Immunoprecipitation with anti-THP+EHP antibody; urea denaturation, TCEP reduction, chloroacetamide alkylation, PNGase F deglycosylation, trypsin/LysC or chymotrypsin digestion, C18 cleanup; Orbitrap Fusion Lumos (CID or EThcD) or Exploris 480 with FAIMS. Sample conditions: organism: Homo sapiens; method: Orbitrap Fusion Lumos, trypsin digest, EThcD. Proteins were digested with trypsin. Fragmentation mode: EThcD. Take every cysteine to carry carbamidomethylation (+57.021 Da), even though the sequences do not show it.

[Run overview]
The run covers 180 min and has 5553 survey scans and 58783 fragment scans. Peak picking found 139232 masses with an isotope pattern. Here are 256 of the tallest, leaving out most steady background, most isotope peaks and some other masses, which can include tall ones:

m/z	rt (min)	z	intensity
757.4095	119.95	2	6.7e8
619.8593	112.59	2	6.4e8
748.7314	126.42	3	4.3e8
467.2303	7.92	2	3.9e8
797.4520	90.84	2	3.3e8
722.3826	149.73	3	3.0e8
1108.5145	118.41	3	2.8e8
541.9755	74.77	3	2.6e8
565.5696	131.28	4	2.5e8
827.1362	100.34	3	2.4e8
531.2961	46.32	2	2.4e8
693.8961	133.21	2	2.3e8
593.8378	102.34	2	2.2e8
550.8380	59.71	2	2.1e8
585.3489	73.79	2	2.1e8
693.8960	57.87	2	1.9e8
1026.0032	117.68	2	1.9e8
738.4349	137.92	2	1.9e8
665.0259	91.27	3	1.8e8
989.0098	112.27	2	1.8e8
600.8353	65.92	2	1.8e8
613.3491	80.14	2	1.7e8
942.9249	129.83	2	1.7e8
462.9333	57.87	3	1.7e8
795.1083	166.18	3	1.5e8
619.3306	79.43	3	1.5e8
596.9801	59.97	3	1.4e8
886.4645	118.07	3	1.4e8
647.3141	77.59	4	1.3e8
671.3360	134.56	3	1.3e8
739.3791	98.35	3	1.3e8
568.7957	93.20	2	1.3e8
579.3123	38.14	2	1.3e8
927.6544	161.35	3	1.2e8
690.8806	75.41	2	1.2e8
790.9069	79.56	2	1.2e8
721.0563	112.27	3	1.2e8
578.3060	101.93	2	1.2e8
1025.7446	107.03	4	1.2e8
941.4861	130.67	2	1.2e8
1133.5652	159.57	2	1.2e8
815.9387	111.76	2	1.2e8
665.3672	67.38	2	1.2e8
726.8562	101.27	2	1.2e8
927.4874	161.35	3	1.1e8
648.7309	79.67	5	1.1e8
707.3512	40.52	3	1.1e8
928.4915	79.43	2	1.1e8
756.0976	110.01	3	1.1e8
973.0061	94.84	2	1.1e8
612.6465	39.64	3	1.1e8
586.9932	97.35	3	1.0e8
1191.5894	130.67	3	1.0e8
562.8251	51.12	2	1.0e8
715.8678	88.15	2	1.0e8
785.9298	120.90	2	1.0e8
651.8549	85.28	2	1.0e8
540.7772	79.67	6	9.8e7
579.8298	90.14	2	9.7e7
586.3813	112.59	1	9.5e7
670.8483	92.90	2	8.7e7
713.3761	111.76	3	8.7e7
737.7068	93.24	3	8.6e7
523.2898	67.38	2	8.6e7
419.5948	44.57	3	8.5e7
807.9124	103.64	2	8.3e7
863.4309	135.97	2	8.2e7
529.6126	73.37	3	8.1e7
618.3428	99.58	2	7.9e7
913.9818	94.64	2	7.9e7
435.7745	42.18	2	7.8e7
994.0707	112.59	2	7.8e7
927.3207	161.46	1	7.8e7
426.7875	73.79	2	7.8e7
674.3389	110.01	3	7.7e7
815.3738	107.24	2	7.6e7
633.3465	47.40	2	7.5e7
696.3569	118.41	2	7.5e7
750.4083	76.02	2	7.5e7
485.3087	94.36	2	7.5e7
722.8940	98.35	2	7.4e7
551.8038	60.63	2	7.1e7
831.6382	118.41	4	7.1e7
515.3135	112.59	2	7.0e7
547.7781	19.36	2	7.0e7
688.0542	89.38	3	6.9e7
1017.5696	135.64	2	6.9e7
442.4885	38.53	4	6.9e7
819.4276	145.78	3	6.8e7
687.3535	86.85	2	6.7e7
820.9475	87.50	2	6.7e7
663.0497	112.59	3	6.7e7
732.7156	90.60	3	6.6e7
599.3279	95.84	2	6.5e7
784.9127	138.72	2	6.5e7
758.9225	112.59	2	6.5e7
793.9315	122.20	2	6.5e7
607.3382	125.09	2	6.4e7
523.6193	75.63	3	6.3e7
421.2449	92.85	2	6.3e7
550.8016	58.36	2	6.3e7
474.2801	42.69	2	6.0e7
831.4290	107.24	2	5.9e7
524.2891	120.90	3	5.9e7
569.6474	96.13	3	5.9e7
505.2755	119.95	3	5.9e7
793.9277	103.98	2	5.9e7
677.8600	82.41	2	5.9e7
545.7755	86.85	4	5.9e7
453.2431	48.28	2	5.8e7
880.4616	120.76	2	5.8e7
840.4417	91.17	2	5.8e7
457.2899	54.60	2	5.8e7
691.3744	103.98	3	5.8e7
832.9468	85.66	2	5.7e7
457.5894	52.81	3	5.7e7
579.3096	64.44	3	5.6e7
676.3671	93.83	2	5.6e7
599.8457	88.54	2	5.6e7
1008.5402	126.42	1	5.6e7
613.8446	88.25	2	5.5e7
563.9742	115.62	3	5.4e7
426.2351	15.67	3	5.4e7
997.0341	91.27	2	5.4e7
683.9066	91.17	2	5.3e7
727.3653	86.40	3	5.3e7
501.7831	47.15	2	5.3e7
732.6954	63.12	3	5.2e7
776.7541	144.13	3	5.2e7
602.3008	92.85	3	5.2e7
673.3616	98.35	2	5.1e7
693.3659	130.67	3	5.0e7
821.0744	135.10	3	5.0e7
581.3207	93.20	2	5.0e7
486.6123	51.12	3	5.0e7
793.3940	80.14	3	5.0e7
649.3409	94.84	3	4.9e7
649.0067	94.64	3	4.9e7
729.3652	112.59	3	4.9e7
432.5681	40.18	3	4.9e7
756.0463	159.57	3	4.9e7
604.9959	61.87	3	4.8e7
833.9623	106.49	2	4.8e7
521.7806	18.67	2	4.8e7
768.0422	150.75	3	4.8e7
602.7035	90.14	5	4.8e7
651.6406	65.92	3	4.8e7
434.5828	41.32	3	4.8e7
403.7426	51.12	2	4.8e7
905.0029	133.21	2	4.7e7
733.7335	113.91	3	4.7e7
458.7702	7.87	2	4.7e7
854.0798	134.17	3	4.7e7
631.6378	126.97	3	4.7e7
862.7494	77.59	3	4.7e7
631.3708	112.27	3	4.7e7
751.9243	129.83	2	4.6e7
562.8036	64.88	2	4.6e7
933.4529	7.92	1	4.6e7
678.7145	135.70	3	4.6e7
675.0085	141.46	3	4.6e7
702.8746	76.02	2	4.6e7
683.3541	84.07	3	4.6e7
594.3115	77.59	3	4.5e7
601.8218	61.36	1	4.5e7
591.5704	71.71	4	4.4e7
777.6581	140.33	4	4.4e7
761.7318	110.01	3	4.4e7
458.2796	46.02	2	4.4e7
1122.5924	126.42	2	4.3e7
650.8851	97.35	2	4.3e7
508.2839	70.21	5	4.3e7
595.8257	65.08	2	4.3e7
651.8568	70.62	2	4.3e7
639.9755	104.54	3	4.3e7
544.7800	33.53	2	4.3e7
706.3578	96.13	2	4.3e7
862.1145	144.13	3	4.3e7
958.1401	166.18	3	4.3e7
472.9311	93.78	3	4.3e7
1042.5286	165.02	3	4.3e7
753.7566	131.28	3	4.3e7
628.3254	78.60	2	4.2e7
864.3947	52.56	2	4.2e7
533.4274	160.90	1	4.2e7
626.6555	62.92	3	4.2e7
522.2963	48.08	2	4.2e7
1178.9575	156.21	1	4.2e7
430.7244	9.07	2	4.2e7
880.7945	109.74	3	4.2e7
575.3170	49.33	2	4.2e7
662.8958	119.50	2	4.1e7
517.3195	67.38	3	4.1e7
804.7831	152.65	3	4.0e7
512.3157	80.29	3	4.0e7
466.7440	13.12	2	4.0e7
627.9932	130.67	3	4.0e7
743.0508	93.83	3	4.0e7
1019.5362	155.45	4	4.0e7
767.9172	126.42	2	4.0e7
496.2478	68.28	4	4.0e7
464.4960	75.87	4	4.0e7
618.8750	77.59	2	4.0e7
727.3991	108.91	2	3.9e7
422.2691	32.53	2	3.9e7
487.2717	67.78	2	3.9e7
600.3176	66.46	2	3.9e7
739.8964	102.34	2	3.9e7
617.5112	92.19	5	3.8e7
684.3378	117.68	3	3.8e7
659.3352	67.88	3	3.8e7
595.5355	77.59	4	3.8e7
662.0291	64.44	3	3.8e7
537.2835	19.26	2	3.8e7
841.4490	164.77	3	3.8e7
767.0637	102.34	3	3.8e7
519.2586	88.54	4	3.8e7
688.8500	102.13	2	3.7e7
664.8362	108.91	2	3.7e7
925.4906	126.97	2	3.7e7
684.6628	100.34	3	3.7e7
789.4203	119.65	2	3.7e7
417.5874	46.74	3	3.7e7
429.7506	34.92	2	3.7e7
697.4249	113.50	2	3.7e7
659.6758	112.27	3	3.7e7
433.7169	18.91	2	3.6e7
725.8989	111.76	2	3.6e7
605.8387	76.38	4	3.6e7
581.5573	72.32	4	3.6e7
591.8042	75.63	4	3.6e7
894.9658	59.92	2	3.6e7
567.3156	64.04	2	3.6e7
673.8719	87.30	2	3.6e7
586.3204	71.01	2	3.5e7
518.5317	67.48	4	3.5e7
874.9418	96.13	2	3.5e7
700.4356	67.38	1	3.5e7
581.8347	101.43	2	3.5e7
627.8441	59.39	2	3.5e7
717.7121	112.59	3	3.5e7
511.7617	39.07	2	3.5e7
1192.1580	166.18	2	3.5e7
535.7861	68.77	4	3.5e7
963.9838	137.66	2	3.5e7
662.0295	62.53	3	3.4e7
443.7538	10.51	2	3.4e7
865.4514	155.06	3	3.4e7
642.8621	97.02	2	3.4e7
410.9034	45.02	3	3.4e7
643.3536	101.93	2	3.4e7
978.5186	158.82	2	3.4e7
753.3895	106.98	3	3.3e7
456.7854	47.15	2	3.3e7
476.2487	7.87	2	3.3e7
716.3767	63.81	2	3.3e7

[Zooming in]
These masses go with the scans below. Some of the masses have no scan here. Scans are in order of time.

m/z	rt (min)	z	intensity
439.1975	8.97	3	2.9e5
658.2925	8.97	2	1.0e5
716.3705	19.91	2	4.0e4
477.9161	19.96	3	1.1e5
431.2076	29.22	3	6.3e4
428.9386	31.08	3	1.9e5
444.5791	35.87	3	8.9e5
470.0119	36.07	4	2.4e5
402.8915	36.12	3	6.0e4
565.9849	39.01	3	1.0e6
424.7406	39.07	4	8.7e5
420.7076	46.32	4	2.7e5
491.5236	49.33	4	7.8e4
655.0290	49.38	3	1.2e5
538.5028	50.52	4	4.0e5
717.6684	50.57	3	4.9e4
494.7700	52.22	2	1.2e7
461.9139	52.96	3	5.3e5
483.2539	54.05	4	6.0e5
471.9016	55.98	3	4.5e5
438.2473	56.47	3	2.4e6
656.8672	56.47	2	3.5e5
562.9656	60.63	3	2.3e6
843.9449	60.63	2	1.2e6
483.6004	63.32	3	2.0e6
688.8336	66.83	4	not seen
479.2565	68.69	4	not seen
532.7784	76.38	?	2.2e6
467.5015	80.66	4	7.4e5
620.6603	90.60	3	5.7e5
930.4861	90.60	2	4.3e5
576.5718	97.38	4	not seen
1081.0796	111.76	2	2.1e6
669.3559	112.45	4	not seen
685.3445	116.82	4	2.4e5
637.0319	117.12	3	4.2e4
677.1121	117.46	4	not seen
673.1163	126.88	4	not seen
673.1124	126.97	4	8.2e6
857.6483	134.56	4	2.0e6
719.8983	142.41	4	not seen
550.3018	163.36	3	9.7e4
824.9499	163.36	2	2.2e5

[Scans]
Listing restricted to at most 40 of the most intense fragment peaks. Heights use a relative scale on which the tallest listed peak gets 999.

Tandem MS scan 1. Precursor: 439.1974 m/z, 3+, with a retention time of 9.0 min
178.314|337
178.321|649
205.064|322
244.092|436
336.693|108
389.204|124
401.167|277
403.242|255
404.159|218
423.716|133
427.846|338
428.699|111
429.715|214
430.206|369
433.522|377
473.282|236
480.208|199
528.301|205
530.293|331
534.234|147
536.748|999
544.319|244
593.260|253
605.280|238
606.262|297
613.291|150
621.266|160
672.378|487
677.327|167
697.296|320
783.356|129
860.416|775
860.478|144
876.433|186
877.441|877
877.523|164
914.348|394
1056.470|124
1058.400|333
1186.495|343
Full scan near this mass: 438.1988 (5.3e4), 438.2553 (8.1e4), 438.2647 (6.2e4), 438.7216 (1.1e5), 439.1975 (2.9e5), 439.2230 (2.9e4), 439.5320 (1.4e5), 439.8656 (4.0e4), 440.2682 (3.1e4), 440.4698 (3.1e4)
What each peak is: 480.208 is y8^2+, 536.748 is y9^2+ +L, 403.242 is z4, 783.356 is z7 +YCG, 1056.470 is z9 +LC, 593.260 is z10^2+ +E, 244.092 is b2 +NE, 534.234 is c4, 697.296 is c5 +Y, 914.348 is c7 +CG, 1058.400 is c9 +SG, 1186.495 is c10 +K, 433.522 is parent-NH3^3+
Top hit: NELCYCGSGKK
Match probability: 99%
Competing matches: none found
Further peaks fit a co-eluting peptide: GM[+15.9949]QAAQVR [z=2] - 205.064 is b2, 404.159 is b4, 473.282 is y4, 544.319 is y5, 672.378 is y6

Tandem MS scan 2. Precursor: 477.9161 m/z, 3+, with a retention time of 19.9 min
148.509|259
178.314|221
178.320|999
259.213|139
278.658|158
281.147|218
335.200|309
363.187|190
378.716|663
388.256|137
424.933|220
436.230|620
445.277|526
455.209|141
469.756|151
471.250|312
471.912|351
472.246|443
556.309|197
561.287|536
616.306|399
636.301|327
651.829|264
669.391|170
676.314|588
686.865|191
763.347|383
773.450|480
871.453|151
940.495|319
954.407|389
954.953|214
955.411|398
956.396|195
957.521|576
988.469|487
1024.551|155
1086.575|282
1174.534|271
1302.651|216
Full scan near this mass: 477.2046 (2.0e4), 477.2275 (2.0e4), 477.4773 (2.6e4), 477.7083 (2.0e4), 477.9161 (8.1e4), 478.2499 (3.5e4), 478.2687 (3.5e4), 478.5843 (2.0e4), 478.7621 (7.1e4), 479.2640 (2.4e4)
What each peak is: 363.187 is y3 +SEK, 561.287 is y5 +PT, 281.147 is y5^2+, 676.314 is y6 +D, 763.347 is y7 +S, 988.469 is z9, 1174.534 is z11 +EG, 556.309 is b5, 278.658 is b5^2+, 669.391 is b6 +L, 335.200 is b6^2+, 378.716 is b7^2+ +S, 871.453 is b8 +D, 436.230 is b8^2+, 259.213 is c2 +KI, 388.256 is c3 +E, 445.277 is c4 +G, 773.450 is c7 +QLS, 1086.575 is c10 +DPT, 1302.651 is c12 +SE, 651.829 is c12^2+, 471.912 is parent-H2O^3+, 472.246 is parent-H2O^3+ M+1
Top hit: KIEGQLSDPTSEK
Match probability: 99%
Competing matches: none found

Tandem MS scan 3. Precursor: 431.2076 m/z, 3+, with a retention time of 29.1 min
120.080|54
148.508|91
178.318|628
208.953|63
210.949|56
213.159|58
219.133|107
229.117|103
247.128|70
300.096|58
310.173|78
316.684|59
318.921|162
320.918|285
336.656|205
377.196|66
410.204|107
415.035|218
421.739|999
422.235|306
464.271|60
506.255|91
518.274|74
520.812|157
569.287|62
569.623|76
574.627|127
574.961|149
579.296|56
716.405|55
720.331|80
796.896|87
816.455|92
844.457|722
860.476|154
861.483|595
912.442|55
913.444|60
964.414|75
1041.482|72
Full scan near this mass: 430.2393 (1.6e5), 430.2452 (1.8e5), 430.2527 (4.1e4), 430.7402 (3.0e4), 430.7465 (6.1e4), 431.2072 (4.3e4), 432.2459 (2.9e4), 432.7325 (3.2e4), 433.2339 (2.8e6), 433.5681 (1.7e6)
What each peak is: 912.442 is z8, 1041.482 is z9 +E, 964.414 is c8, 120.080 is imm. F, 913.444 is z8 M+1
Top hit: FSEHPAYDAVR
Match probability: 50%
Competing matches: something else, 50%

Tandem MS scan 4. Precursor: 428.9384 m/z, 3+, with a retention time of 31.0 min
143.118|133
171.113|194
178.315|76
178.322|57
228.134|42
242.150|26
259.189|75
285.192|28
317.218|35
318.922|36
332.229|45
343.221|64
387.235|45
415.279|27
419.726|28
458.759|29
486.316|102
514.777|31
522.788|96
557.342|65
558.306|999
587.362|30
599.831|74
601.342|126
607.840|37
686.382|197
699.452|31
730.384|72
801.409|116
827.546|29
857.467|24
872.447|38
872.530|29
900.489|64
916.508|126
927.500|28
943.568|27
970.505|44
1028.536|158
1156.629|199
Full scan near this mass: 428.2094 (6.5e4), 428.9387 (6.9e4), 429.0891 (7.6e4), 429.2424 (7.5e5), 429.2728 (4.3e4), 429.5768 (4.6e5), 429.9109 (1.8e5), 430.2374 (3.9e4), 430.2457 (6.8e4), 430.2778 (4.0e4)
What each peak is: nothing assigned
Top hit: unknown

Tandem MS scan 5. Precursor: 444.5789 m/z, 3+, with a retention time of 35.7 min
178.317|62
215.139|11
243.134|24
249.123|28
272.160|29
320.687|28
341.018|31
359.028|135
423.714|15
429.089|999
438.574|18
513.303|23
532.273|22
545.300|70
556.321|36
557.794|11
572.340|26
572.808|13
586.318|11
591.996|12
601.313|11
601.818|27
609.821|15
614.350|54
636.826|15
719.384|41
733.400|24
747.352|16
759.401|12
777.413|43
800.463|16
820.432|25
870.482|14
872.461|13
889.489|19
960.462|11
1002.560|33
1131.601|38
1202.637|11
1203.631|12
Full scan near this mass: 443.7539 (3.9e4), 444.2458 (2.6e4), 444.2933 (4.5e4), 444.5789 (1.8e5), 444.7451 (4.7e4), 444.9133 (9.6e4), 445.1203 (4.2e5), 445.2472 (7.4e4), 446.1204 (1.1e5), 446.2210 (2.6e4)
What each peak is: 572.340 is y5, 545.300 is y10^2+, 609.821 is y11^2+ +E, 556.321 is z5, 719.384 is z6 +Y, 820.432 is z7 +T, 243.134 is b2 +LE, 557.794 is b10^2+, 513.303 is c5, 614.350 is c6 +T, 777.413 is c7 +Y, 1002.560 is c9 +KP, 1131.601 is c10 +E, 1202.637 is c11 +A, 601.818 is c11^2+, 601.313 is y11-NH3^2+, 1203.631 is z11+H, 215.139 is a2, 272.160 is a3, 438.574 is parent-H2O^3+
Top hit: LEGVPTYKPEAK
Match probability: 99%
Competing matches: none found

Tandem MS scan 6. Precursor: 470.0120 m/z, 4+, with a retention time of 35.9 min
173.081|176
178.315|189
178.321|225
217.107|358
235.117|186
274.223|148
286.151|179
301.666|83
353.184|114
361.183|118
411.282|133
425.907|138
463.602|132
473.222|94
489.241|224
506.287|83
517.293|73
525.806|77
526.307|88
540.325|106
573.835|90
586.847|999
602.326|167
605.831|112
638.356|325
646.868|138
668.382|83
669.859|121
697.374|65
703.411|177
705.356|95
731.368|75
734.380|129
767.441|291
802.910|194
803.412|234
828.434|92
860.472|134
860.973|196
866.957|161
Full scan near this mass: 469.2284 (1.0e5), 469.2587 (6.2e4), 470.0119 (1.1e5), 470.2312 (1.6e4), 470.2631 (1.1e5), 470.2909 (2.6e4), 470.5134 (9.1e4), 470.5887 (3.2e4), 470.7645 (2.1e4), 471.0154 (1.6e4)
What each peak is: 361.183 is y3 +EGR, 489.241 is y4 +Q, 602.326 is y5 +L, 301.666 is y5^2+, 731.368 is y6 +E, 473.222 is z4, 828.434 is z7 +LEL, 605.831 is z11^2+, 669.859 is z13^2+ +AG, 734.380 is z14^2+ +E, 802.910 is z15^2+ +H, 866.957 is z16^2+ +K, 517.293 is b10^2+, 573.835 is b11^2+ +L, 638.356 is b12^2+ +E, 425.907 is b12^3+, 463.602 is b13^3+ +L, 506.287 is b14^3+ +Q, 274.223 is c2 +KK, 411.282 is c3 +H, 540.325 is c4 +E, 668.382 is c6 +AG, 525.806 is c10^2+, 646.868 is c12^2+ +LE, 703.411 is c13^2+ +L, 860.472 is c16^2+ +QEG, 526.307 is c10^2+ M+1, 803.412 is z15^2+ M+1, 860.973 is c16^2+ M+1
Top hit: KKHEAGVPVSLELQEGR
Match probability: 99%
Competing matches: none found

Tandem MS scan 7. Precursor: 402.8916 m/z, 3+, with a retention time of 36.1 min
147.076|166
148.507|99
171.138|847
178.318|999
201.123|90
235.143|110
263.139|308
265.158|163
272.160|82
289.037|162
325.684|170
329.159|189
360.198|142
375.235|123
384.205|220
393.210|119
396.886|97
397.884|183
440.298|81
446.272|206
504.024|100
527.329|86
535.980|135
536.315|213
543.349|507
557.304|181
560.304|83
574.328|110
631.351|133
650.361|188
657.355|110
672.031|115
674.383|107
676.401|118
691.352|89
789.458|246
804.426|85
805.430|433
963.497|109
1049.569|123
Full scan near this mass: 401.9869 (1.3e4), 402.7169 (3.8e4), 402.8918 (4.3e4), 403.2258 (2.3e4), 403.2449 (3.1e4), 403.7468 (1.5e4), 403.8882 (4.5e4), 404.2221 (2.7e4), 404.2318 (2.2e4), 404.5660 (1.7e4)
What each peak is: 375.235 is y3 +TVR, 446.272 is y4 +A, 650.361 is y6 +GF, 325.684 is y6^2+, 963.497 is z9, 560.304 is z10^2+ +R, 557.304 is b5, 360.198 is c3 +ARD, 574.328 is c5 +TI, 631.351 is c6 +G, 1049.569 is c10, 396.886 is parent-H2O^3+, 272.160 is TIG internal
Top hit: ARDTIGFATVR
Match probability: 99%
Competing matches: none found

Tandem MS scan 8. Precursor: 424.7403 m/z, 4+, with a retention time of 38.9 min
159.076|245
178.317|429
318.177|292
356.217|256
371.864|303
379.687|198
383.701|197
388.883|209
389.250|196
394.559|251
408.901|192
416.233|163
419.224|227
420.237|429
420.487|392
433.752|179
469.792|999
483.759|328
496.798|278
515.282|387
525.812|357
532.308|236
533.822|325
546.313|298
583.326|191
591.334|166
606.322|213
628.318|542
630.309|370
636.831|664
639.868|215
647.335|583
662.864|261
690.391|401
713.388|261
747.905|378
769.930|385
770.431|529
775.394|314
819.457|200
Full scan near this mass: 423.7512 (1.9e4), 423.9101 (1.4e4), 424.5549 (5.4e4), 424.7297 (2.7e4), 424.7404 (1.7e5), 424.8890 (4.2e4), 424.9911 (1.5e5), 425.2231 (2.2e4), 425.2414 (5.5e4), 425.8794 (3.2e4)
What each peak is: 389.250 is y3 +TLR, 469.792 is y9^2+, 533.822 is y10^2+ +Q, 356.217 is y10^3+, 591.334 is y11^2+ +D, 394.559 is y11^3+, 525.812 is z10^2+, 583.326 is z11^2+ +D, 639.868 is z12^2+ +L, 690.391 is z13^2+ +T, 747.905 is z14^2+ +D, 515.282 is b5, 630.309 is b6 +D, 379.687 is b7^2+ +Q, 318.177 is c3 +KGD, 419.224 is c4 +T, 532.308 is c5 +L, 647.335 is c6 +D, 775.394 is c7 +Q, 606.322 is c12^2+, 662.864 is c13^2+ +L, 713.388 is c14^2+ +T, 769.930 is c15^2+ +L, 420.237 is parent-H2O^4+, 420.487 is parent-NH3^4+, 770.431 is c15^2+ M+1
Top hit: KGDTLDQGGKPPLTLR
Match probability: 99%
Competing matches: none found

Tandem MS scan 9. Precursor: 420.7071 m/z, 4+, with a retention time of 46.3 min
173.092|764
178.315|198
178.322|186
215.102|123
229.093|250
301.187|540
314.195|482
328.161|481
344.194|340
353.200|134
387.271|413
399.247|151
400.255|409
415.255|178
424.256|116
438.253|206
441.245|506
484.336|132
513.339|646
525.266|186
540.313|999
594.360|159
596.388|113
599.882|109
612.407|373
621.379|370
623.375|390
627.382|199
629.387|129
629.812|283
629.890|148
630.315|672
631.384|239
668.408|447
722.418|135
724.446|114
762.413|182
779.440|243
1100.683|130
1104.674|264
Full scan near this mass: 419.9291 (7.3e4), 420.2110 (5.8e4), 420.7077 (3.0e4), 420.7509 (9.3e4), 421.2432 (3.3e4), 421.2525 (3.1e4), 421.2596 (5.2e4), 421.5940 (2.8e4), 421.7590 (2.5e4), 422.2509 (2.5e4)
What each peak is: nothing assigned
Top hit: CAHWPAGTSLSSLHR
Match probability: 60%
Competing matches: something else, 40%

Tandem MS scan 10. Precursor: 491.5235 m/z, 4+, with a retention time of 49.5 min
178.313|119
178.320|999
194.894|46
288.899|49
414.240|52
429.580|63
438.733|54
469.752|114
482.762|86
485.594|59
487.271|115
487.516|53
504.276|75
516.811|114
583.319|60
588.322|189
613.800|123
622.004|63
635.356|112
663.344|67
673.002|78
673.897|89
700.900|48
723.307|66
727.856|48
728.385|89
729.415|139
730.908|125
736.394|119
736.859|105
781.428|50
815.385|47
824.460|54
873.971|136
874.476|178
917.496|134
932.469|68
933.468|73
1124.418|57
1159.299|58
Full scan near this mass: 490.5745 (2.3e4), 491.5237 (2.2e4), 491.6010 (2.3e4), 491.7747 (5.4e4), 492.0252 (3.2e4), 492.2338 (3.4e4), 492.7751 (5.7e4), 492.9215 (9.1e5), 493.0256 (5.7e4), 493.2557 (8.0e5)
What each peak is: 588.322 is y17^3+, 622.004 is y18^3+ +T, 663.344 is z7, 516.811 is z10^2+ +KIK, 730.908 is z14^2+, 781.428 is z15^2+ +T, 504.276 is c5, 932.469 is c9, 729.415 is c14^2+, 873.971 is c17^2+ +STT, 917.496 is c18^2+ +S, 487.271 is parent-NH3^4+, 874.476 is c17^2+ M+1, 933.468 is c9 M+1
Top hit: VTQGTDVVDKIKGVSTTSK
Match probability: 99%
Competing matches: none found

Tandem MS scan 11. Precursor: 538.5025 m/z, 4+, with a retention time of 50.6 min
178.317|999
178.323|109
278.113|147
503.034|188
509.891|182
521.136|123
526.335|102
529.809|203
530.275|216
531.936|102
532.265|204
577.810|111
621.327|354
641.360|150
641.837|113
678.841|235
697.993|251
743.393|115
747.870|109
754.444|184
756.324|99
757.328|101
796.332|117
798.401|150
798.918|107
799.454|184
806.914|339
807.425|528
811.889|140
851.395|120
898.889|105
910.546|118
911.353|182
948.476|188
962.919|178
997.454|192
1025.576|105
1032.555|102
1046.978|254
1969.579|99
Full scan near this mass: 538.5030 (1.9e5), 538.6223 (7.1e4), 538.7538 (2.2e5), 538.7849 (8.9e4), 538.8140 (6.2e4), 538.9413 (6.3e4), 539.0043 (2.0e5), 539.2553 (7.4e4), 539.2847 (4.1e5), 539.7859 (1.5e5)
What each peak is: 509.891 is y12^3+, 796.332 is z6, 911.353 is z7 +D, 756.324 is z12^2+, 898.889 is z15^2+ +VAD, 962.919 is z16^2+ +Q, 526.335 is c5, 641.360 is c6 +D, 754.444 is c7 +L, 910.546 is c8 +R, 1025.576 is c9 +D, 577.810 is c10^2+ +E, 621.327 is c11^2+ +S, 678.841 is c12^2+ +D, 811.889 is c14^2+ +HE, 997.454 is c17^2+ +NPC, 851.395 is b15-H2O^2+
Top hit: LPQVADLRDESDHENPCR
Match probability: 99%
Competing matches: none found

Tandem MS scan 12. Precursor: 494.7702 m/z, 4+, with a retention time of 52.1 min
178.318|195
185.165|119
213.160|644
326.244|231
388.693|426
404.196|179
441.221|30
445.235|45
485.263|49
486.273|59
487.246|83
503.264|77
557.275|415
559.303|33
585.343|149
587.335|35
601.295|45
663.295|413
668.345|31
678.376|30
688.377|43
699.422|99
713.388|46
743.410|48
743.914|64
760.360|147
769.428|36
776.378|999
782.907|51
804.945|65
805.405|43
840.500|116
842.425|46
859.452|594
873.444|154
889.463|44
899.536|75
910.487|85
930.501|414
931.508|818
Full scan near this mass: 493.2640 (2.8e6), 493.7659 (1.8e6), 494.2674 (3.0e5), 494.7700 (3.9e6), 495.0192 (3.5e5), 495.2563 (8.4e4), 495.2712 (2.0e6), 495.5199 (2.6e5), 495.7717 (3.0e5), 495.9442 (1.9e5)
What each peak is: nothing assigned
Top hit: no reliable match
A peptide near this m/z would explain some peaks: VLICVPCK [z=2] - 213.160 is b2, 326.244 is b3, 404.196 is y3, 486.273 is b4, 503.264 is y4, 585.343 is b5, 663.295 is y5, 776.378 is y6, 842.425 is b7, 889.463 is y7

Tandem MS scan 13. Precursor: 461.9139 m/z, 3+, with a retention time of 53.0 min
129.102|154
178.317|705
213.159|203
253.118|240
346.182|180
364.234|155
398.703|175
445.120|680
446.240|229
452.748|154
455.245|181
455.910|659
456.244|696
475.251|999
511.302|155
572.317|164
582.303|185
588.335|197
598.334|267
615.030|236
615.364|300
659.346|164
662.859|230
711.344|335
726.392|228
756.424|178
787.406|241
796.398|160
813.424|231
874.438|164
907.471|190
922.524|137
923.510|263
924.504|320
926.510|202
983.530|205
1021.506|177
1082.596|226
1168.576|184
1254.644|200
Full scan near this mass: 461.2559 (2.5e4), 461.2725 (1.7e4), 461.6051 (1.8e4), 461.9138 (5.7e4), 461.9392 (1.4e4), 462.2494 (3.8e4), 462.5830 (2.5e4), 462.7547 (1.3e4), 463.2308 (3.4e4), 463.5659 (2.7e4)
What each peak is: 475.251 is y5, 588.335 is y6 +L, 572.317 is z6, 659.346 is z7 +S, 787.406 is z8 +Q, 874.438 is z9 +S, 1021.506 is z10 +F, 1168.576 is z11 +F, 796.398 is b7, 398.703 is b7^2+, 455.245 is b8^2+ +L, 364.234 is c3 +KAF, 511.302 is c4 +F, 598.334 is c5 +S, 726.392 is c6 +Q, 813.424 is c7 +S, 926.510 is c8 +L, 983.530 is c9 +G, 1082.596 is c10 +V, 1254.644 is c12 +DG, 129.102 is y1-H2O, 346.182 is b6-H2O^2+, 446.240 is b8-H2O^2+, 455.910 is parent-H2O^3+, 456.244 is parent-H2O^3+ M+1
Top hit: KAFFSQSLGVDGK
Match probability: 99%
Competing matches: none found

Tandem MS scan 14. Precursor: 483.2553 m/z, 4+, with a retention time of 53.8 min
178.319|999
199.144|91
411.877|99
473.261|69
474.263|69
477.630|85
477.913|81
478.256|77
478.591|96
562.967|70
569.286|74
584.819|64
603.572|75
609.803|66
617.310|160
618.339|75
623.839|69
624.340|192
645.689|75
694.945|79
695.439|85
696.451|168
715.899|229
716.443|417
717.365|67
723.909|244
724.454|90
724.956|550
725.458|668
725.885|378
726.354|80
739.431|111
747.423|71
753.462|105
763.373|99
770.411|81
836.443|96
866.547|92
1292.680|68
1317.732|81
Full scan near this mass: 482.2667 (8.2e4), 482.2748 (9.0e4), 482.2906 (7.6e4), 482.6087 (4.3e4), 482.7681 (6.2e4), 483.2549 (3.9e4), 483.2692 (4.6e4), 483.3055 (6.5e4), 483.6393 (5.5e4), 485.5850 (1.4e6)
What each peak is: 584.819 is z10^2+, 770.411 is z14^2+, 763.373 is c7
Top hit: M[+15.9949]QVNISGHHVEVTPPLR
Match probability: 60%
Competing matches: something else, 40%

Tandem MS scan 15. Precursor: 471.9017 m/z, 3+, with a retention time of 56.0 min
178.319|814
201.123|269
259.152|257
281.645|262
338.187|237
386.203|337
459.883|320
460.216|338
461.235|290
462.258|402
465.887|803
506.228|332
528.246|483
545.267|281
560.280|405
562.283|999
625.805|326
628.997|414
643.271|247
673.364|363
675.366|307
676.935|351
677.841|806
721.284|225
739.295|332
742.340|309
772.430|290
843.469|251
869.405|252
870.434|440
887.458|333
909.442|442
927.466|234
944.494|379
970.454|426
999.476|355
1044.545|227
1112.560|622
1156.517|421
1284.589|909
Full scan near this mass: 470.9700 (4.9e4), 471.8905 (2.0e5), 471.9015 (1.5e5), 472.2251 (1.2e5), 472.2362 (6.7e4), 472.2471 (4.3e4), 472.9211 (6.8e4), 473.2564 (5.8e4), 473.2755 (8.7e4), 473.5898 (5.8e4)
What each peak is: 560.280 is y10^2+, 545.267 is z5, 673.364 is z6 +K, 772.430 is z7 +V, 887.458 is z8 +D, 625.805 is z11^2+ +FSE, 528.246 is c4, 643.271 is c5 +D, 742.340 is c6 +V, 870.434 is c7 +K, 999.476 is c8 +E, 1112.560 is c9 +I
Top hit: FFSEDVKEIDGK
Match probability: 99%
Competing matches: none found
Further peaks fit a co-eluting peptide: EMVEYSLTEGQK [z=3] - 461.235 is y4, 562.283 is y5, 675.366 is y6, 739.295 is b6

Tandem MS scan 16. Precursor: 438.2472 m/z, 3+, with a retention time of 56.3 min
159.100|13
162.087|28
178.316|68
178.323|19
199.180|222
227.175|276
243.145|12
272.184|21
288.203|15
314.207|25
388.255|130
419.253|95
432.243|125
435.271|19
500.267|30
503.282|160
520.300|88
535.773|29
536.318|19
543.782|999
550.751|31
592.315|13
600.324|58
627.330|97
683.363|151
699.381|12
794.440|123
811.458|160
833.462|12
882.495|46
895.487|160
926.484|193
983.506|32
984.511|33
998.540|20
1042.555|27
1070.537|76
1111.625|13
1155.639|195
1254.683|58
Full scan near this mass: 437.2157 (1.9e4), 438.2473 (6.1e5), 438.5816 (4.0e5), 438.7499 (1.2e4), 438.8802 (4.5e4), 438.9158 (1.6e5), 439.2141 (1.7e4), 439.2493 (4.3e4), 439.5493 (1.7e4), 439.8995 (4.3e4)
What each peak is: 288.203 is y2 +IR, 435.271 is y3 +F, 536.318 is y4 +T, 699.381 is y5 +Y, 500.267 is y8^2+ +GDK, 543.782 is y9^2+ +S, 600.324 is y10^2+ +I, 159.100 is z1 +R, 272.184 is z2 +I, 419.253 is z3 +F, 520.300 is z4 +T, 683.363 is z5 +Y, 811.458 is z6 +K, 926.484 is z7 +D, 983.506 is z8 +G, 1070.537 is z9 +S, 535.773 is z9^2+, 592.315 is z10^2+ +I, 227.175 is b2 +LI, 314.207 is b3 +S, 388.255 is c4, 503.282 is c5 +D, 794.440 is c7 +KY, 895.487 is c8 +T, 1042.555 is c9 +F, 1155.639 is c10 +I, 984.511 is z8+H, 199.180 is a2, 432.243 is parent-H2O^3+
Top hit: LISGDKYTFIR
Match probability: 99%
Competing matches: none found

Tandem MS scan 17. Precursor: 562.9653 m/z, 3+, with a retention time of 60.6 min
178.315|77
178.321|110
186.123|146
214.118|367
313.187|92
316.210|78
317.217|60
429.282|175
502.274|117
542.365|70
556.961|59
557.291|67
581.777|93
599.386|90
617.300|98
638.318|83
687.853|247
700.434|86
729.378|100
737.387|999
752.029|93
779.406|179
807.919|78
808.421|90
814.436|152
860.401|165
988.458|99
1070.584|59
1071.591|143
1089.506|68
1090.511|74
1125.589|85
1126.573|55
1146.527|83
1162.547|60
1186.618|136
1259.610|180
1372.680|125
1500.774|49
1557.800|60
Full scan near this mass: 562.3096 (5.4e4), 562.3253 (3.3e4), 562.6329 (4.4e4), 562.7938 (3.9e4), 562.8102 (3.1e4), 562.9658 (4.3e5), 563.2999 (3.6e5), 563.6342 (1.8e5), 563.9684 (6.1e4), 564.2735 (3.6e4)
What each peak is: 1162.547 is y11, 581.777 is y11^2+, 638.318 is y12^2+ +L, 687.853 is y13^2+ +V, 737.387 is y14^2+ +V, 316.210 is z3 +KGK, 502.274 is z5 +EG, 617.300 is z6 +D, 860.401 is z8 +WG, 988.458 is z9 +Q, 1089.506 is z10 +T, 1146.527 is z11 +G, 1259.610 is z12 +L, 729.378 is z14^2+ +VV, 214.118 is b2 +NV, 313.187 is b3 +V, 429.282 is c4, 542.365 is c5 +L, 599.386 is c6 +G, 700.434 is c7 +T, 1071.591 is c10 +QWG, 1186.618 is c11 +D, 1372.680 is c13 +EG, 1500.774 is c14 +K, 1557.800 is c15 +G, 779.406 is c15^2+, 317.217 is z3+H, 1090.511 is z10+H, 1070.584 is c10-H, 186.123 is a2, 556.961 is parent-H2O^3+, 557.291 is parent-NH3^3+
Top hit: NVVVLGTQWGDEGKGK
Match probability: 99%
Competing matches: none found

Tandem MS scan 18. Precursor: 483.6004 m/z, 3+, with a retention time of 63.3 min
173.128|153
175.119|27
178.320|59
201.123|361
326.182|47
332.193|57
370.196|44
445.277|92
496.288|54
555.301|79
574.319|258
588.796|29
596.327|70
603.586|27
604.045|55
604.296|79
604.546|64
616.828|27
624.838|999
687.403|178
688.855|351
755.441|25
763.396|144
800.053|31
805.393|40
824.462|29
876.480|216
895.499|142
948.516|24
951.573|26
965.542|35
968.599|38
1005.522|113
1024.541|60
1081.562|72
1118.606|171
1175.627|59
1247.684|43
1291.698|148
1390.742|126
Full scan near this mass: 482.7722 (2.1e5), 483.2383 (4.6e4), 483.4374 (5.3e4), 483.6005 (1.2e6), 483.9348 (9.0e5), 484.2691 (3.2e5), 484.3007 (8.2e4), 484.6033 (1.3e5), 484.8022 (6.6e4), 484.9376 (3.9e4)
What each peak is: 175.119 is y1 +R, 596.327 is y11^2+, 624.838 is y12^2+ +G, 555.301 is z5, 763.396 is z7 +HA, 876.480 is z8 +L, 1005.522 is z9 +E, 1118.606 is z10 +L, 1175.627 is z11 +G, 616.828 is z12^2+ +G, 201.123 is b2 +TV, 332.193 is c4, 445.277 is c5 +L, 574.319 is c6 +E, 687.403 is c7 +L, 824.462 is c8 +H, 895.499 is c9 +A, 1024.541 is c10 +E, 1081.562 is c11 +G, 1291.698 is c13 +LP, 173.128 is a2
Top hit: TVGGLELHAEGLPR
Match probability: 99%
Competing matches: none found

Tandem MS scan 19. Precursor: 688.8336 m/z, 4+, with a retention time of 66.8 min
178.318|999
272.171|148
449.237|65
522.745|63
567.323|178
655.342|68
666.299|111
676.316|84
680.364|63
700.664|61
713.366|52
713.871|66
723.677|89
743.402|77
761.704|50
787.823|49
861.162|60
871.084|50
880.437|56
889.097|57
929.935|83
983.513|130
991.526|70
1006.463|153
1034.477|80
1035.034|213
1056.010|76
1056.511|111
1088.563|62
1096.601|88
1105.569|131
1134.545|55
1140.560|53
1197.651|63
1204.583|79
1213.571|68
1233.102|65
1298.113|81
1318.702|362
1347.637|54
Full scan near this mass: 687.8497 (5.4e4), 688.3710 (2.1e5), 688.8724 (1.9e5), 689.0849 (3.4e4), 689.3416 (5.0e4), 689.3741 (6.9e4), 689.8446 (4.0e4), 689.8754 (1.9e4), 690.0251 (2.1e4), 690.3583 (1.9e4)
What each peak is: 676.316 is y18^3+, 723.677 is y20^3+ +AA, 713.366 is z13^2+, 1204.583 is z23^2+, 889.097 is z26^3+ +AAD, 655.342 is b8, 743.402 is c9, 1213.571 is c13, 1056.010 is c20^2+, 1298.113 is c26^2+, 713.871 is z13^2+ M+1, 1056.511 is c20^2+ M+1
Top hit: AAADAALAAEPEDDEPFRRPAPAGGMR
Match probability: 90%
Competing matches: none found

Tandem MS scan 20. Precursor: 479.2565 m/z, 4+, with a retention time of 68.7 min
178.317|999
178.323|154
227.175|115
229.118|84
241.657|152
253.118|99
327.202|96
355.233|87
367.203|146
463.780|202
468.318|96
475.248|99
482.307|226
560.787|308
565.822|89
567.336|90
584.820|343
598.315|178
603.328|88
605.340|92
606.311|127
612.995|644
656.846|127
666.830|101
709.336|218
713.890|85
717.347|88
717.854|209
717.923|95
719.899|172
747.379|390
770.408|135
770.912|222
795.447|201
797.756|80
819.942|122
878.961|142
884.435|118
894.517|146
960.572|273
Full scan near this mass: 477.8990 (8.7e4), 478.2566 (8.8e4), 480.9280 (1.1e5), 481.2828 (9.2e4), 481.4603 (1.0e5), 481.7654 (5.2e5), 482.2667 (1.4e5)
What each peak is: 482.307 is y4, 241.657 is y4^2+, 567.336 is z5, 795.447 is z7 +EV, 894.517 is z8 +V, 584.820 is z10^2+ +HH, 656.846 is z12^2+ +SG, 770.408 is z14^2+ +NI, 819.942 is z15^2+ +V, 603.328 is c5, 747.379 is c7 +SG, 884.435 is c8 +H, 560.787 is c10^2+ +HV, 878.961 is c16^2+, 327.202 is VNI internal, 770.912 is z14^2+ M+1
Top hit: MQVNISGHHVEVTPPLR
Match probability: 99%
Competing matches: none found

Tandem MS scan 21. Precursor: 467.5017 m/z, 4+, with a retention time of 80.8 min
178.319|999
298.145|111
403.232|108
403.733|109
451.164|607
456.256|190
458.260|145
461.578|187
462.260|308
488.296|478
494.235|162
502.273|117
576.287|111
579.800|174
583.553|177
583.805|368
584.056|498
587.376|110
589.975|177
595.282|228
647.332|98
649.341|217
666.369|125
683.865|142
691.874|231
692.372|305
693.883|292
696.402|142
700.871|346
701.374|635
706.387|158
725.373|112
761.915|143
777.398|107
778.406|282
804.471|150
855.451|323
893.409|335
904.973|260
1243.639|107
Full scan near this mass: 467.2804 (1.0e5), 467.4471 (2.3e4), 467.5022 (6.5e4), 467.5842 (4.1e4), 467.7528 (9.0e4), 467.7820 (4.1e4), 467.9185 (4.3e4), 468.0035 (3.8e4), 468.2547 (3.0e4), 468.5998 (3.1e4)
What each peak is: 691.874 is y11^2+, 589.975 is y15^3+, 488.296 is z8^2+, 683.865 is z11^2+ +FDE, 761.915 is z12^2+ +R, 502.273 is c5, 649.341 is c6 +F, 893.409 is c8 +DE, 777.398 is c14^2+, 855.451 is c15^2+ +R, 692.372 is y11^2+ M+1
Top hit: VGGDRFDEAIITYVRR
Match probability: 90%
Competing matches: none found

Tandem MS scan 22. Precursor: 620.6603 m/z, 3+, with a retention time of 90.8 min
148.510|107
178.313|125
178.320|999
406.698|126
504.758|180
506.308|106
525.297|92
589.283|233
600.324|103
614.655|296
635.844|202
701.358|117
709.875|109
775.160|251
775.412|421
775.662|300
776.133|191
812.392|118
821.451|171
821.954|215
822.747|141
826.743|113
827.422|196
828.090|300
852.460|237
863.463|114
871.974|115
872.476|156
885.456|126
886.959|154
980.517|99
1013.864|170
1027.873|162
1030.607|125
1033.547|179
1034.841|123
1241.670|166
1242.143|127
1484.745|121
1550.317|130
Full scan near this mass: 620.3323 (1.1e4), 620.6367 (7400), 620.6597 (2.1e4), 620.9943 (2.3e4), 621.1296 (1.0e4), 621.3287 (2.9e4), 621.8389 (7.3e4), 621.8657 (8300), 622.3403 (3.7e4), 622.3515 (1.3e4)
What each peak is: 852.460 is y8, 709.875 is y13^2+, 886.959 is z16^2+, 812.392 is b7, 701.358 is c6, 1484.745 is c14, 614.655 is parent-H2O^3+
Top hit: AEQINQQPVGTGPFVFK
Match probability: 90%
Competing matches: none found

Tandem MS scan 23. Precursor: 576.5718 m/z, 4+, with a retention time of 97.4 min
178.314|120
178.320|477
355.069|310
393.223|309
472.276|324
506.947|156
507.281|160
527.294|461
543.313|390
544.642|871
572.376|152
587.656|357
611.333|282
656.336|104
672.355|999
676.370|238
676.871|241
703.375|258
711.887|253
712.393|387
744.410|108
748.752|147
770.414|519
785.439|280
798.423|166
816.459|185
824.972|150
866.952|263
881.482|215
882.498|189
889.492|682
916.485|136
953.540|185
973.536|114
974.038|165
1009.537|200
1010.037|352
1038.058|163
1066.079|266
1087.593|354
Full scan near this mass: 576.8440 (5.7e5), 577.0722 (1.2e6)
What each peak is: 472.276 is y4, 543.313 is y5 +A, 672.355 is y6 +E, 785.439 is y7 +I, 393.223 is y7^2+, 974.038 is y19^2+, 527.294 is z5, 656.336 is z6 +E, 882.498 is z8 +LI, 953.540 is z9 +A, 712.393 is z14^2+, 798.423 is z16^2+ +GD, 866.952 is z17^2+ +H, 1009.537 is z20^2+ +SVV, 1066.079 is z21^2+ +L, 703.375 is b15^2+, 506.947 is b16^3+ +L, 816.459 is b17^2+ +I, 544.642 is b17^3+, 587.656 is b18^3+ +E, 611.333 is b19^3+ +A, 572.376 is c6, 881.482 is c9 +HGD, 676.370 is c14^2+, 711.887 is c15^2+ +A, 824.972 is c17^2+ +LI, 889.492 is c18^2+ +E, 973.536 is c20^2+ +AP, 1038.058 is c21^2+ +E, 1087.593 is c22^2+ +V, 507.281 is b16^3+ M+1, 676.871 is c14^2+ M+1, 1010.037 is z20^2+ M+1
Top hit: GVLSVVHGDKGAVDALIEAPEVK
Match probability: 99%
Competing matches: none found

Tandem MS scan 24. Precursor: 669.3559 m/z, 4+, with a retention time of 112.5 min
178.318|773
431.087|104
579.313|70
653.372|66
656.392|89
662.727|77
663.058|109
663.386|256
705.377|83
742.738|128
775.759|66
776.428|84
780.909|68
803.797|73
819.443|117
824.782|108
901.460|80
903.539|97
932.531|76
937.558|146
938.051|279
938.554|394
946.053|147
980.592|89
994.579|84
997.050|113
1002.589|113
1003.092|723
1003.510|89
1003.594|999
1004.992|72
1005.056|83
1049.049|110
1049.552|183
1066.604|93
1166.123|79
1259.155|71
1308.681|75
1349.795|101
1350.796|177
What each peak is: 780.909 is y15^2+, 742.738 is y22^3+, 775.759 is y23^3+ +V, 824.782 is y24^3+ +F, 1049.049 is z21^2+, 819.443 is z24^3+ +FVI, 579.313 is c5, 1166.123 is c23^2+, 1259.155 is c25^2+ +EG, 1049.552 is z21^2+ M+1
Top hit: SDFVIKPAQGAGGDGILVVADRFEGR
Match probability: 60%
Competing matches: SDFVIKPAQGAGGDGIIVVADRFEGR, 25%

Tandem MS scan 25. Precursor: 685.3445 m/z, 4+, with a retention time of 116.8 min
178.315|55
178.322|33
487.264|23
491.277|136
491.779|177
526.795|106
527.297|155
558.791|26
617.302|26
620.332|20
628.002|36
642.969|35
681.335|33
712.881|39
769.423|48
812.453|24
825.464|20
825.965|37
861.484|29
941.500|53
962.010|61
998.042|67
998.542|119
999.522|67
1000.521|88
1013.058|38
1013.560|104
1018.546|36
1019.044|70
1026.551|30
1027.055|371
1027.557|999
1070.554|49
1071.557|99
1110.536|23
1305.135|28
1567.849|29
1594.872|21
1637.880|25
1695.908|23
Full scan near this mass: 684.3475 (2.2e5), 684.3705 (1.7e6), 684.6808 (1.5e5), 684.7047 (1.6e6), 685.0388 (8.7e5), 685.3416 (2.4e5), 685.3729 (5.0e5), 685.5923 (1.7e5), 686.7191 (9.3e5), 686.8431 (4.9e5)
What each peak is: 812.453 is y6, 642.969 is b17^3+, 617.302 is c11^2+, 1110.536 is c19^2+, 1305.135 is c22^2+ +FLE
Top hit: NSDKDNARFPAEPQENILYFLEK
Match probability: 60%
Competing matches: something else, 40%

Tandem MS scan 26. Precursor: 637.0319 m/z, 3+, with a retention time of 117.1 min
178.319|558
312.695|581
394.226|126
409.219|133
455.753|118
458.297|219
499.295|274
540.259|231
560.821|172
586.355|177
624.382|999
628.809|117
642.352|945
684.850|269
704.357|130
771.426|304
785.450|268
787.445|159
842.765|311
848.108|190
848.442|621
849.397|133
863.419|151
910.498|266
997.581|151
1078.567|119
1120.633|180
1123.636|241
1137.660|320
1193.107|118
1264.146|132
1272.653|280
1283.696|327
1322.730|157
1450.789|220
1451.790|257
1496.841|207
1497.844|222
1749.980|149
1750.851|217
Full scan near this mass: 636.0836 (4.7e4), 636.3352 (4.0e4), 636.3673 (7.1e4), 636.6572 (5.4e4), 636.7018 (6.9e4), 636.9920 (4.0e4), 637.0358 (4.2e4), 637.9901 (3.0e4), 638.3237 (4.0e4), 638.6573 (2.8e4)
What each peak is: 624.382 is y6, 312.695 is y6^2+, 787.445 is y7 +Y, 394.226 is y7^2+, 997.581 is y9 +PL, 499.295 is y9^2+, 642.352 is y12^2+ +QSA, 771.426 is z7, 1497.844 is c14-H
Top hit: LIQLSAQSAPLYPVVPGR
Match probability: 60%
Competing matches: something else, 40%

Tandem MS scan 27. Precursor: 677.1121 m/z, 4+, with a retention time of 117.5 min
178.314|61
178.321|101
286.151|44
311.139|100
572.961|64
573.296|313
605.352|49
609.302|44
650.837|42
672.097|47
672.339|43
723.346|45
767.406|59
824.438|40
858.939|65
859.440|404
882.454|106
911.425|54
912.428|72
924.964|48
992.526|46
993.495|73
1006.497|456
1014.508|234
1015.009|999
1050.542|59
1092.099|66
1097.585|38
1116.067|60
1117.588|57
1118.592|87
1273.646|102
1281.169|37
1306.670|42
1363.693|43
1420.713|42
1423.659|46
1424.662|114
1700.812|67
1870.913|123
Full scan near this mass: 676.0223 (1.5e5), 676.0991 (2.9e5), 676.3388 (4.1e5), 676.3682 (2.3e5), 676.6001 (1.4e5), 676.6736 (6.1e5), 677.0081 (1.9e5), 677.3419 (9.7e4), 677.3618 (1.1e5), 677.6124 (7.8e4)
What each peak is: 1281.169 is z22^2+, 1050.542 is c8, 859.440 is c22^3+
Top hit: QRPDLYLM[+15.9949]PLKDGEPLAELYTVK
Match probability: 60%
Competing matches: something else, 40%

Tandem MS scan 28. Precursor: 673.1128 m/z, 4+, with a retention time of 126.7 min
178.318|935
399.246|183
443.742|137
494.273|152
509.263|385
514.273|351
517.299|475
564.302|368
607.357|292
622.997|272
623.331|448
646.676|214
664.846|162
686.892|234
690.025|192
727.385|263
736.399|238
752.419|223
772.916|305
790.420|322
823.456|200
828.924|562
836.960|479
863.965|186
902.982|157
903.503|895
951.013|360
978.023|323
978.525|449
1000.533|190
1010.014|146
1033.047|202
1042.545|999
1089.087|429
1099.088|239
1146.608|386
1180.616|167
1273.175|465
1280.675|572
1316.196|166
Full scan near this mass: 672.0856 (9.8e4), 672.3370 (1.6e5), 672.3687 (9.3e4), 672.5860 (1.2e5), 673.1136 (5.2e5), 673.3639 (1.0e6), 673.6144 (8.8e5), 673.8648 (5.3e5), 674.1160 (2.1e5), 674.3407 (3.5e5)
What each peak is: 752.419 is y6, 823.456 is y7 +A, 517.299 is y9^2+ +PL, 836.960 is y15^2+, 494.273 is z4, 607.357 is z5 +L, 736.399 is z6 +E, 1146.608 is z10, 951.013 is z17^2+, 1089.087 is z19^2+ +LY, 1273.175 is z22^2+ +RPD, 443.742 is b7^2+, 509.263 is b8^2+ +M, 828.924 is b14^2+, 622.997 is b16^3+ +PL, 646.676 is b17^3+ +A, 727.385 is b19^3+ +EL, 399.246 is c3 +QRP, 514.273 is c4 +D, 790.420 is c6 +LY, 903.503 is c7 +L, 686.892 is c11^2+, 772.916 is c13^2+ +DG, 978.023 is c17^2+, 1042.545 is c18^2+ +E, 1099.088 is c19^2+ +L, 1180.616 is c20^2+ +Y, 1280.675 is c22^2+ +TV, 623.331 is b16^3+ M+1, 978.525 is c17^2+ M+1
Top hit: QRPDLYLMPLKDGEPLAELYTVK
Match probability: 99%
Competing matches: none found

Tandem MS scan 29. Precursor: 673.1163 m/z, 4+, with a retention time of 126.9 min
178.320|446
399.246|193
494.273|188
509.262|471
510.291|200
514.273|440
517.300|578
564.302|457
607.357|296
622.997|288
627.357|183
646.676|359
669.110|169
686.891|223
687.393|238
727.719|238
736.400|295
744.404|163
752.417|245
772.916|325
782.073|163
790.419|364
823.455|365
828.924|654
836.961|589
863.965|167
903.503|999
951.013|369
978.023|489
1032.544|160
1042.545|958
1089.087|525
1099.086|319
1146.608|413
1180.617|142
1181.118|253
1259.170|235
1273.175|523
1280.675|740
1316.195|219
Same precursor as scan 28 and at about the same time. The peaks in common include scan 28's y15^2+, z4, z5, z6, z10, z17^2+, z19^2+ and z22^2+.
What each peak is: 510.291 is y4, 752.417 is y6 +EL, 823.455 is y7 +A, 517.300 is y9^2+ +PL, 836.961 is y15^2+, 494.273 is z4, 607.357 is z5 +L, 736.400 is z6 +E, 1146.608 is z10, 951.013 is z17^2+, 1032.544 is z18^2+ +Y, 1089.087 is z19^2+ +L, 1273.175 is z22^2+ +RPD, 509.262 is b8^2+, 828.924 is b14^2+, 622.997 is b16^3+ +PL, 646.676 is b17^3+ +A, 399.246 is c3 +QRP, 514.273 is c4 +D, 627.357 is c5 +L, 790.419 is c6 +Y, 903.503 is c7 +L, 686.891 is c11^2+, 744.404 is c12^2+ +D, 772.916 is c13^2+ +G, 978.023 is c17^2+, 1042.545 is c18^2+ +E, 1099.086 is c19^2+ +L, 1180.617 is c20^2+ +Y, 1280.675 is c22^2+ +TV, 687.393 is c11^2+ M+1, 1181.118 is c20^2+ M+1
Top hit: QRPDLYLMPLKDGEPLAELYTVK
Match probability: 90%
Competing matches: none found

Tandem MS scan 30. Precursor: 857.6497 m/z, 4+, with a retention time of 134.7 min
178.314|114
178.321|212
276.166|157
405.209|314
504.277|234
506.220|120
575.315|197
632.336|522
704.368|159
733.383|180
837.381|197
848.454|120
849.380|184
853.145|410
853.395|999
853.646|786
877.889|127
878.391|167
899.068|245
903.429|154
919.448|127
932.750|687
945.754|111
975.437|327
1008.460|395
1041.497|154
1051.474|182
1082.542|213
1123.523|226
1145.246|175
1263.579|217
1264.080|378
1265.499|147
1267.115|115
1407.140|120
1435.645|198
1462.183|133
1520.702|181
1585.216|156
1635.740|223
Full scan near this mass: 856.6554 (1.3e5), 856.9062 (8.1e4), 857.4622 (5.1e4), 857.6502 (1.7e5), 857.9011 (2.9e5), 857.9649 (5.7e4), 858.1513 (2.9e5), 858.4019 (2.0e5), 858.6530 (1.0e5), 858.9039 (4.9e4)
What each peak is: 276.166 is y2 +TR, 405.209 is y3 +E, 504.277 is y4 +V, 575.315 is y5 +A, 632.336 is y6 +G, 733.383 is y7 +T, 919.448 is y9 +DA, 903.429 is z9, 1082.542 is z20^2+, 1462.183 is z27^2+, 899.068 is b25^3+, 932.750 is b26^3+ +T, 975.437 is b28^3+ +GA, 1008.460 is b29^3+ +V, 1051.474 is b30^3+ +E, 506.220 is c5, 1265.499 is c12, 849.380 is c16^2+, 877.889 is c17^2+ +G, 1041.497 is c20^2+ +LIT, 1263.579 is c23^2+ +EWE, 1407.140 is c26^2+ +DAT, 1435.645 is c27^2+ +G, 1585.216 is c30^2+ +AVE, 1635.740 is c31^2+ +T, 853.145 is parent-H2O^4+, 853.395 is parent-NH3^4+, 853.646 is parent-NH3^4+ M+1, 878.391 is c17^2+ M+1, 1264.080 is c23^2+ M+1
Top hit: DANSTEFDHSSGHPVVGLITEWEDATGAVETR
Match probability: 90%
Competing matches: none found

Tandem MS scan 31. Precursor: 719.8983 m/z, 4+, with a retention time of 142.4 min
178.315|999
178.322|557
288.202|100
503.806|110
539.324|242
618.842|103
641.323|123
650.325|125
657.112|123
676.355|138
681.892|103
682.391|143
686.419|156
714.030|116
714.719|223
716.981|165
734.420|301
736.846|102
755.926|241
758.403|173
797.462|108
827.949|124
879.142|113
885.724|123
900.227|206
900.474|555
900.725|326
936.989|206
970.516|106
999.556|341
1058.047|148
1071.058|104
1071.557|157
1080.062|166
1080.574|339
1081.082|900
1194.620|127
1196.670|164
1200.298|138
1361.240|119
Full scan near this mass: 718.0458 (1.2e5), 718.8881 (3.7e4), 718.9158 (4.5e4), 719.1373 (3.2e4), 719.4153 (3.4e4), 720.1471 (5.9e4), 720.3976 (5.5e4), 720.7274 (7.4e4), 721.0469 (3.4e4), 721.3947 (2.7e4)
What each peak is: 900.474 is y16^2+, 618.842 is z11^2+, 676.355 is z12^2+ +D, 503.806 is b9^2+, 539.324 is b10^2+ +A, 681.892 is b13^2+ +GDI, 797.462 is c7, 650.325 is b6-NH3, 1058.047 is b20-H2O^2+, 682.391 is b13^2+ M+1
Top hit: AQRPDVLLIAGDIFDTVNPPLKAQER
Match probability: 60%
Competing matches: something else, 40%

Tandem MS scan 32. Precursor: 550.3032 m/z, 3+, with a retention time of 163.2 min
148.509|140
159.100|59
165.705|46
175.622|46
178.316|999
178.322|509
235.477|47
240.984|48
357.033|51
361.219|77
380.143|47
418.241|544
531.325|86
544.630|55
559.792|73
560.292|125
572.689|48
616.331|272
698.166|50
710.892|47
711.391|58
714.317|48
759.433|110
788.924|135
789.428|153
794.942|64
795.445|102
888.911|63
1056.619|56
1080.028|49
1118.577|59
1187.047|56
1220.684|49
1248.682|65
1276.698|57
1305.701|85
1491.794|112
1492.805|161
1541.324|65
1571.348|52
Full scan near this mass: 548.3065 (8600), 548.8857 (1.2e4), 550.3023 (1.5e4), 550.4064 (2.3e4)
What each peak is: 361.219 is y3 +SVR, 418.241 is y4 +G, 531.325 is y5 +L, 759.433 is y7 +DL, 710.892 is y13^2+, 159.100 is z1 +R, 1056.619 is z10, 1276.698 is z12 +GY, 1118.577 is b10, 1248.682 is c11, 1305.701 is c12 +G, 1491.794 is c14 +SV, 1220.684 is z11+H, 544.630 is parent-NH3^3+, 711.391 is y13^2+ M+1, 1492.805 is c14 M+1
Top hit: DIQGYTLVDLLGSVR
Match probability: 99%
Competing matches: none found

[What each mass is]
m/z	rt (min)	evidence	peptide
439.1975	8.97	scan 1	NELCYCGSGKK
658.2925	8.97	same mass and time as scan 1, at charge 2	NELCYCGSGKK
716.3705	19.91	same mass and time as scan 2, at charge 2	KIEGQLSDPTSEK
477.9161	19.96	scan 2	KIEGQLSDPTSEK
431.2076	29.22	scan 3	FSEHPAYDAVR (uncertain)
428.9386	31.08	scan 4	unknown
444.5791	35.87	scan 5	LEGVPTYKPEAK
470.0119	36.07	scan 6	KKHEAGVPVSLELQEGR
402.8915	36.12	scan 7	ARDTIGFATVR
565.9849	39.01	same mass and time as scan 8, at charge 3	KGDTLDQGGKPPLTLR
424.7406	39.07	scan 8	KGDTLDQGGKPPLTLR
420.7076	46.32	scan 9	CAHWPAGTSLSSLHR (uncertain)
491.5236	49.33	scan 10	VTQGTDVVDKIKGVSTTSK
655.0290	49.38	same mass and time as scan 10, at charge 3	VTQGTDVVDKIKGVSTTSK
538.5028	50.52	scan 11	LPQVADLRDESDHENPCR
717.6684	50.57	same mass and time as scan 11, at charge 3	LPQVADLRDESDHENPCR
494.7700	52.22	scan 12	unknown
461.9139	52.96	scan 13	KAFFSQSLGVDGK
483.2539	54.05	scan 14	M[+15.9949]QVNISGHHVEVTPPLR (uncertain)
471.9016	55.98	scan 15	FFSEDVKEIDGK
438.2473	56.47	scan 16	LISGDKYTFIR
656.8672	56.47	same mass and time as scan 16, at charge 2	LISGDKYTFIR
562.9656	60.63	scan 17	NVVVLGTQWGDEGKGK
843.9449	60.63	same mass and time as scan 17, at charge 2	NVVVLGTQWGDEGKGK
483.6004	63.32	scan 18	TVGGLELHAEGLPR
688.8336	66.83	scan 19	AAADAALAAEPEDDEPFRRPAPAGGMR
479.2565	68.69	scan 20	MQVNISGHHVEVTPPLR
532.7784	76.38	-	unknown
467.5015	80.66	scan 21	VGGDRFDEAIITYVRR
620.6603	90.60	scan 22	AEQINQQPVGTGPFVFK
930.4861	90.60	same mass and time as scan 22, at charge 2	AEQINQQPVGTGPFVFK
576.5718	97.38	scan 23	GVLSVVHGDKGAVDALIEAPEVK
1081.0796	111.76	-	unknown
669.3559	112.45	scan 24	SDFVIKPAQGAGGDGILVVADRFEGR (I or L uncertain)
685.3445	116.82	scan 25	NSDKDNARFPAEPQENILYFLEK (uncertain)
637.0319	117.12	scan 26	LIQLSAQSAPLYPVVPGR (uncertain)
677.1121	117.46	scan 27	QRPDLYLM[+15.9949]PLKDGEPLAELYTVK (uncertain)
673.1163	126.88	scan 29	QRPDLYLMPLKDGEPLAELYTVK
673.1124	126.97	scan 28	QRPDLYLMPLKDGEPLAELYTVK
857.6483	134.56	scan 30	DANSTEFDHSSGHPVVGLITEWEDATGAVETR
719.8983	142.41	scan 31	AQRPDVLLIAGDIFDTVNPPLKAQER (uncertain)
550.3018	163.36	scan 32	DIQGYTLVDLLGSVR
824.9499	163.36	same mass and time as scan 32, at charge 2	DIQGYTLVDLLGSVR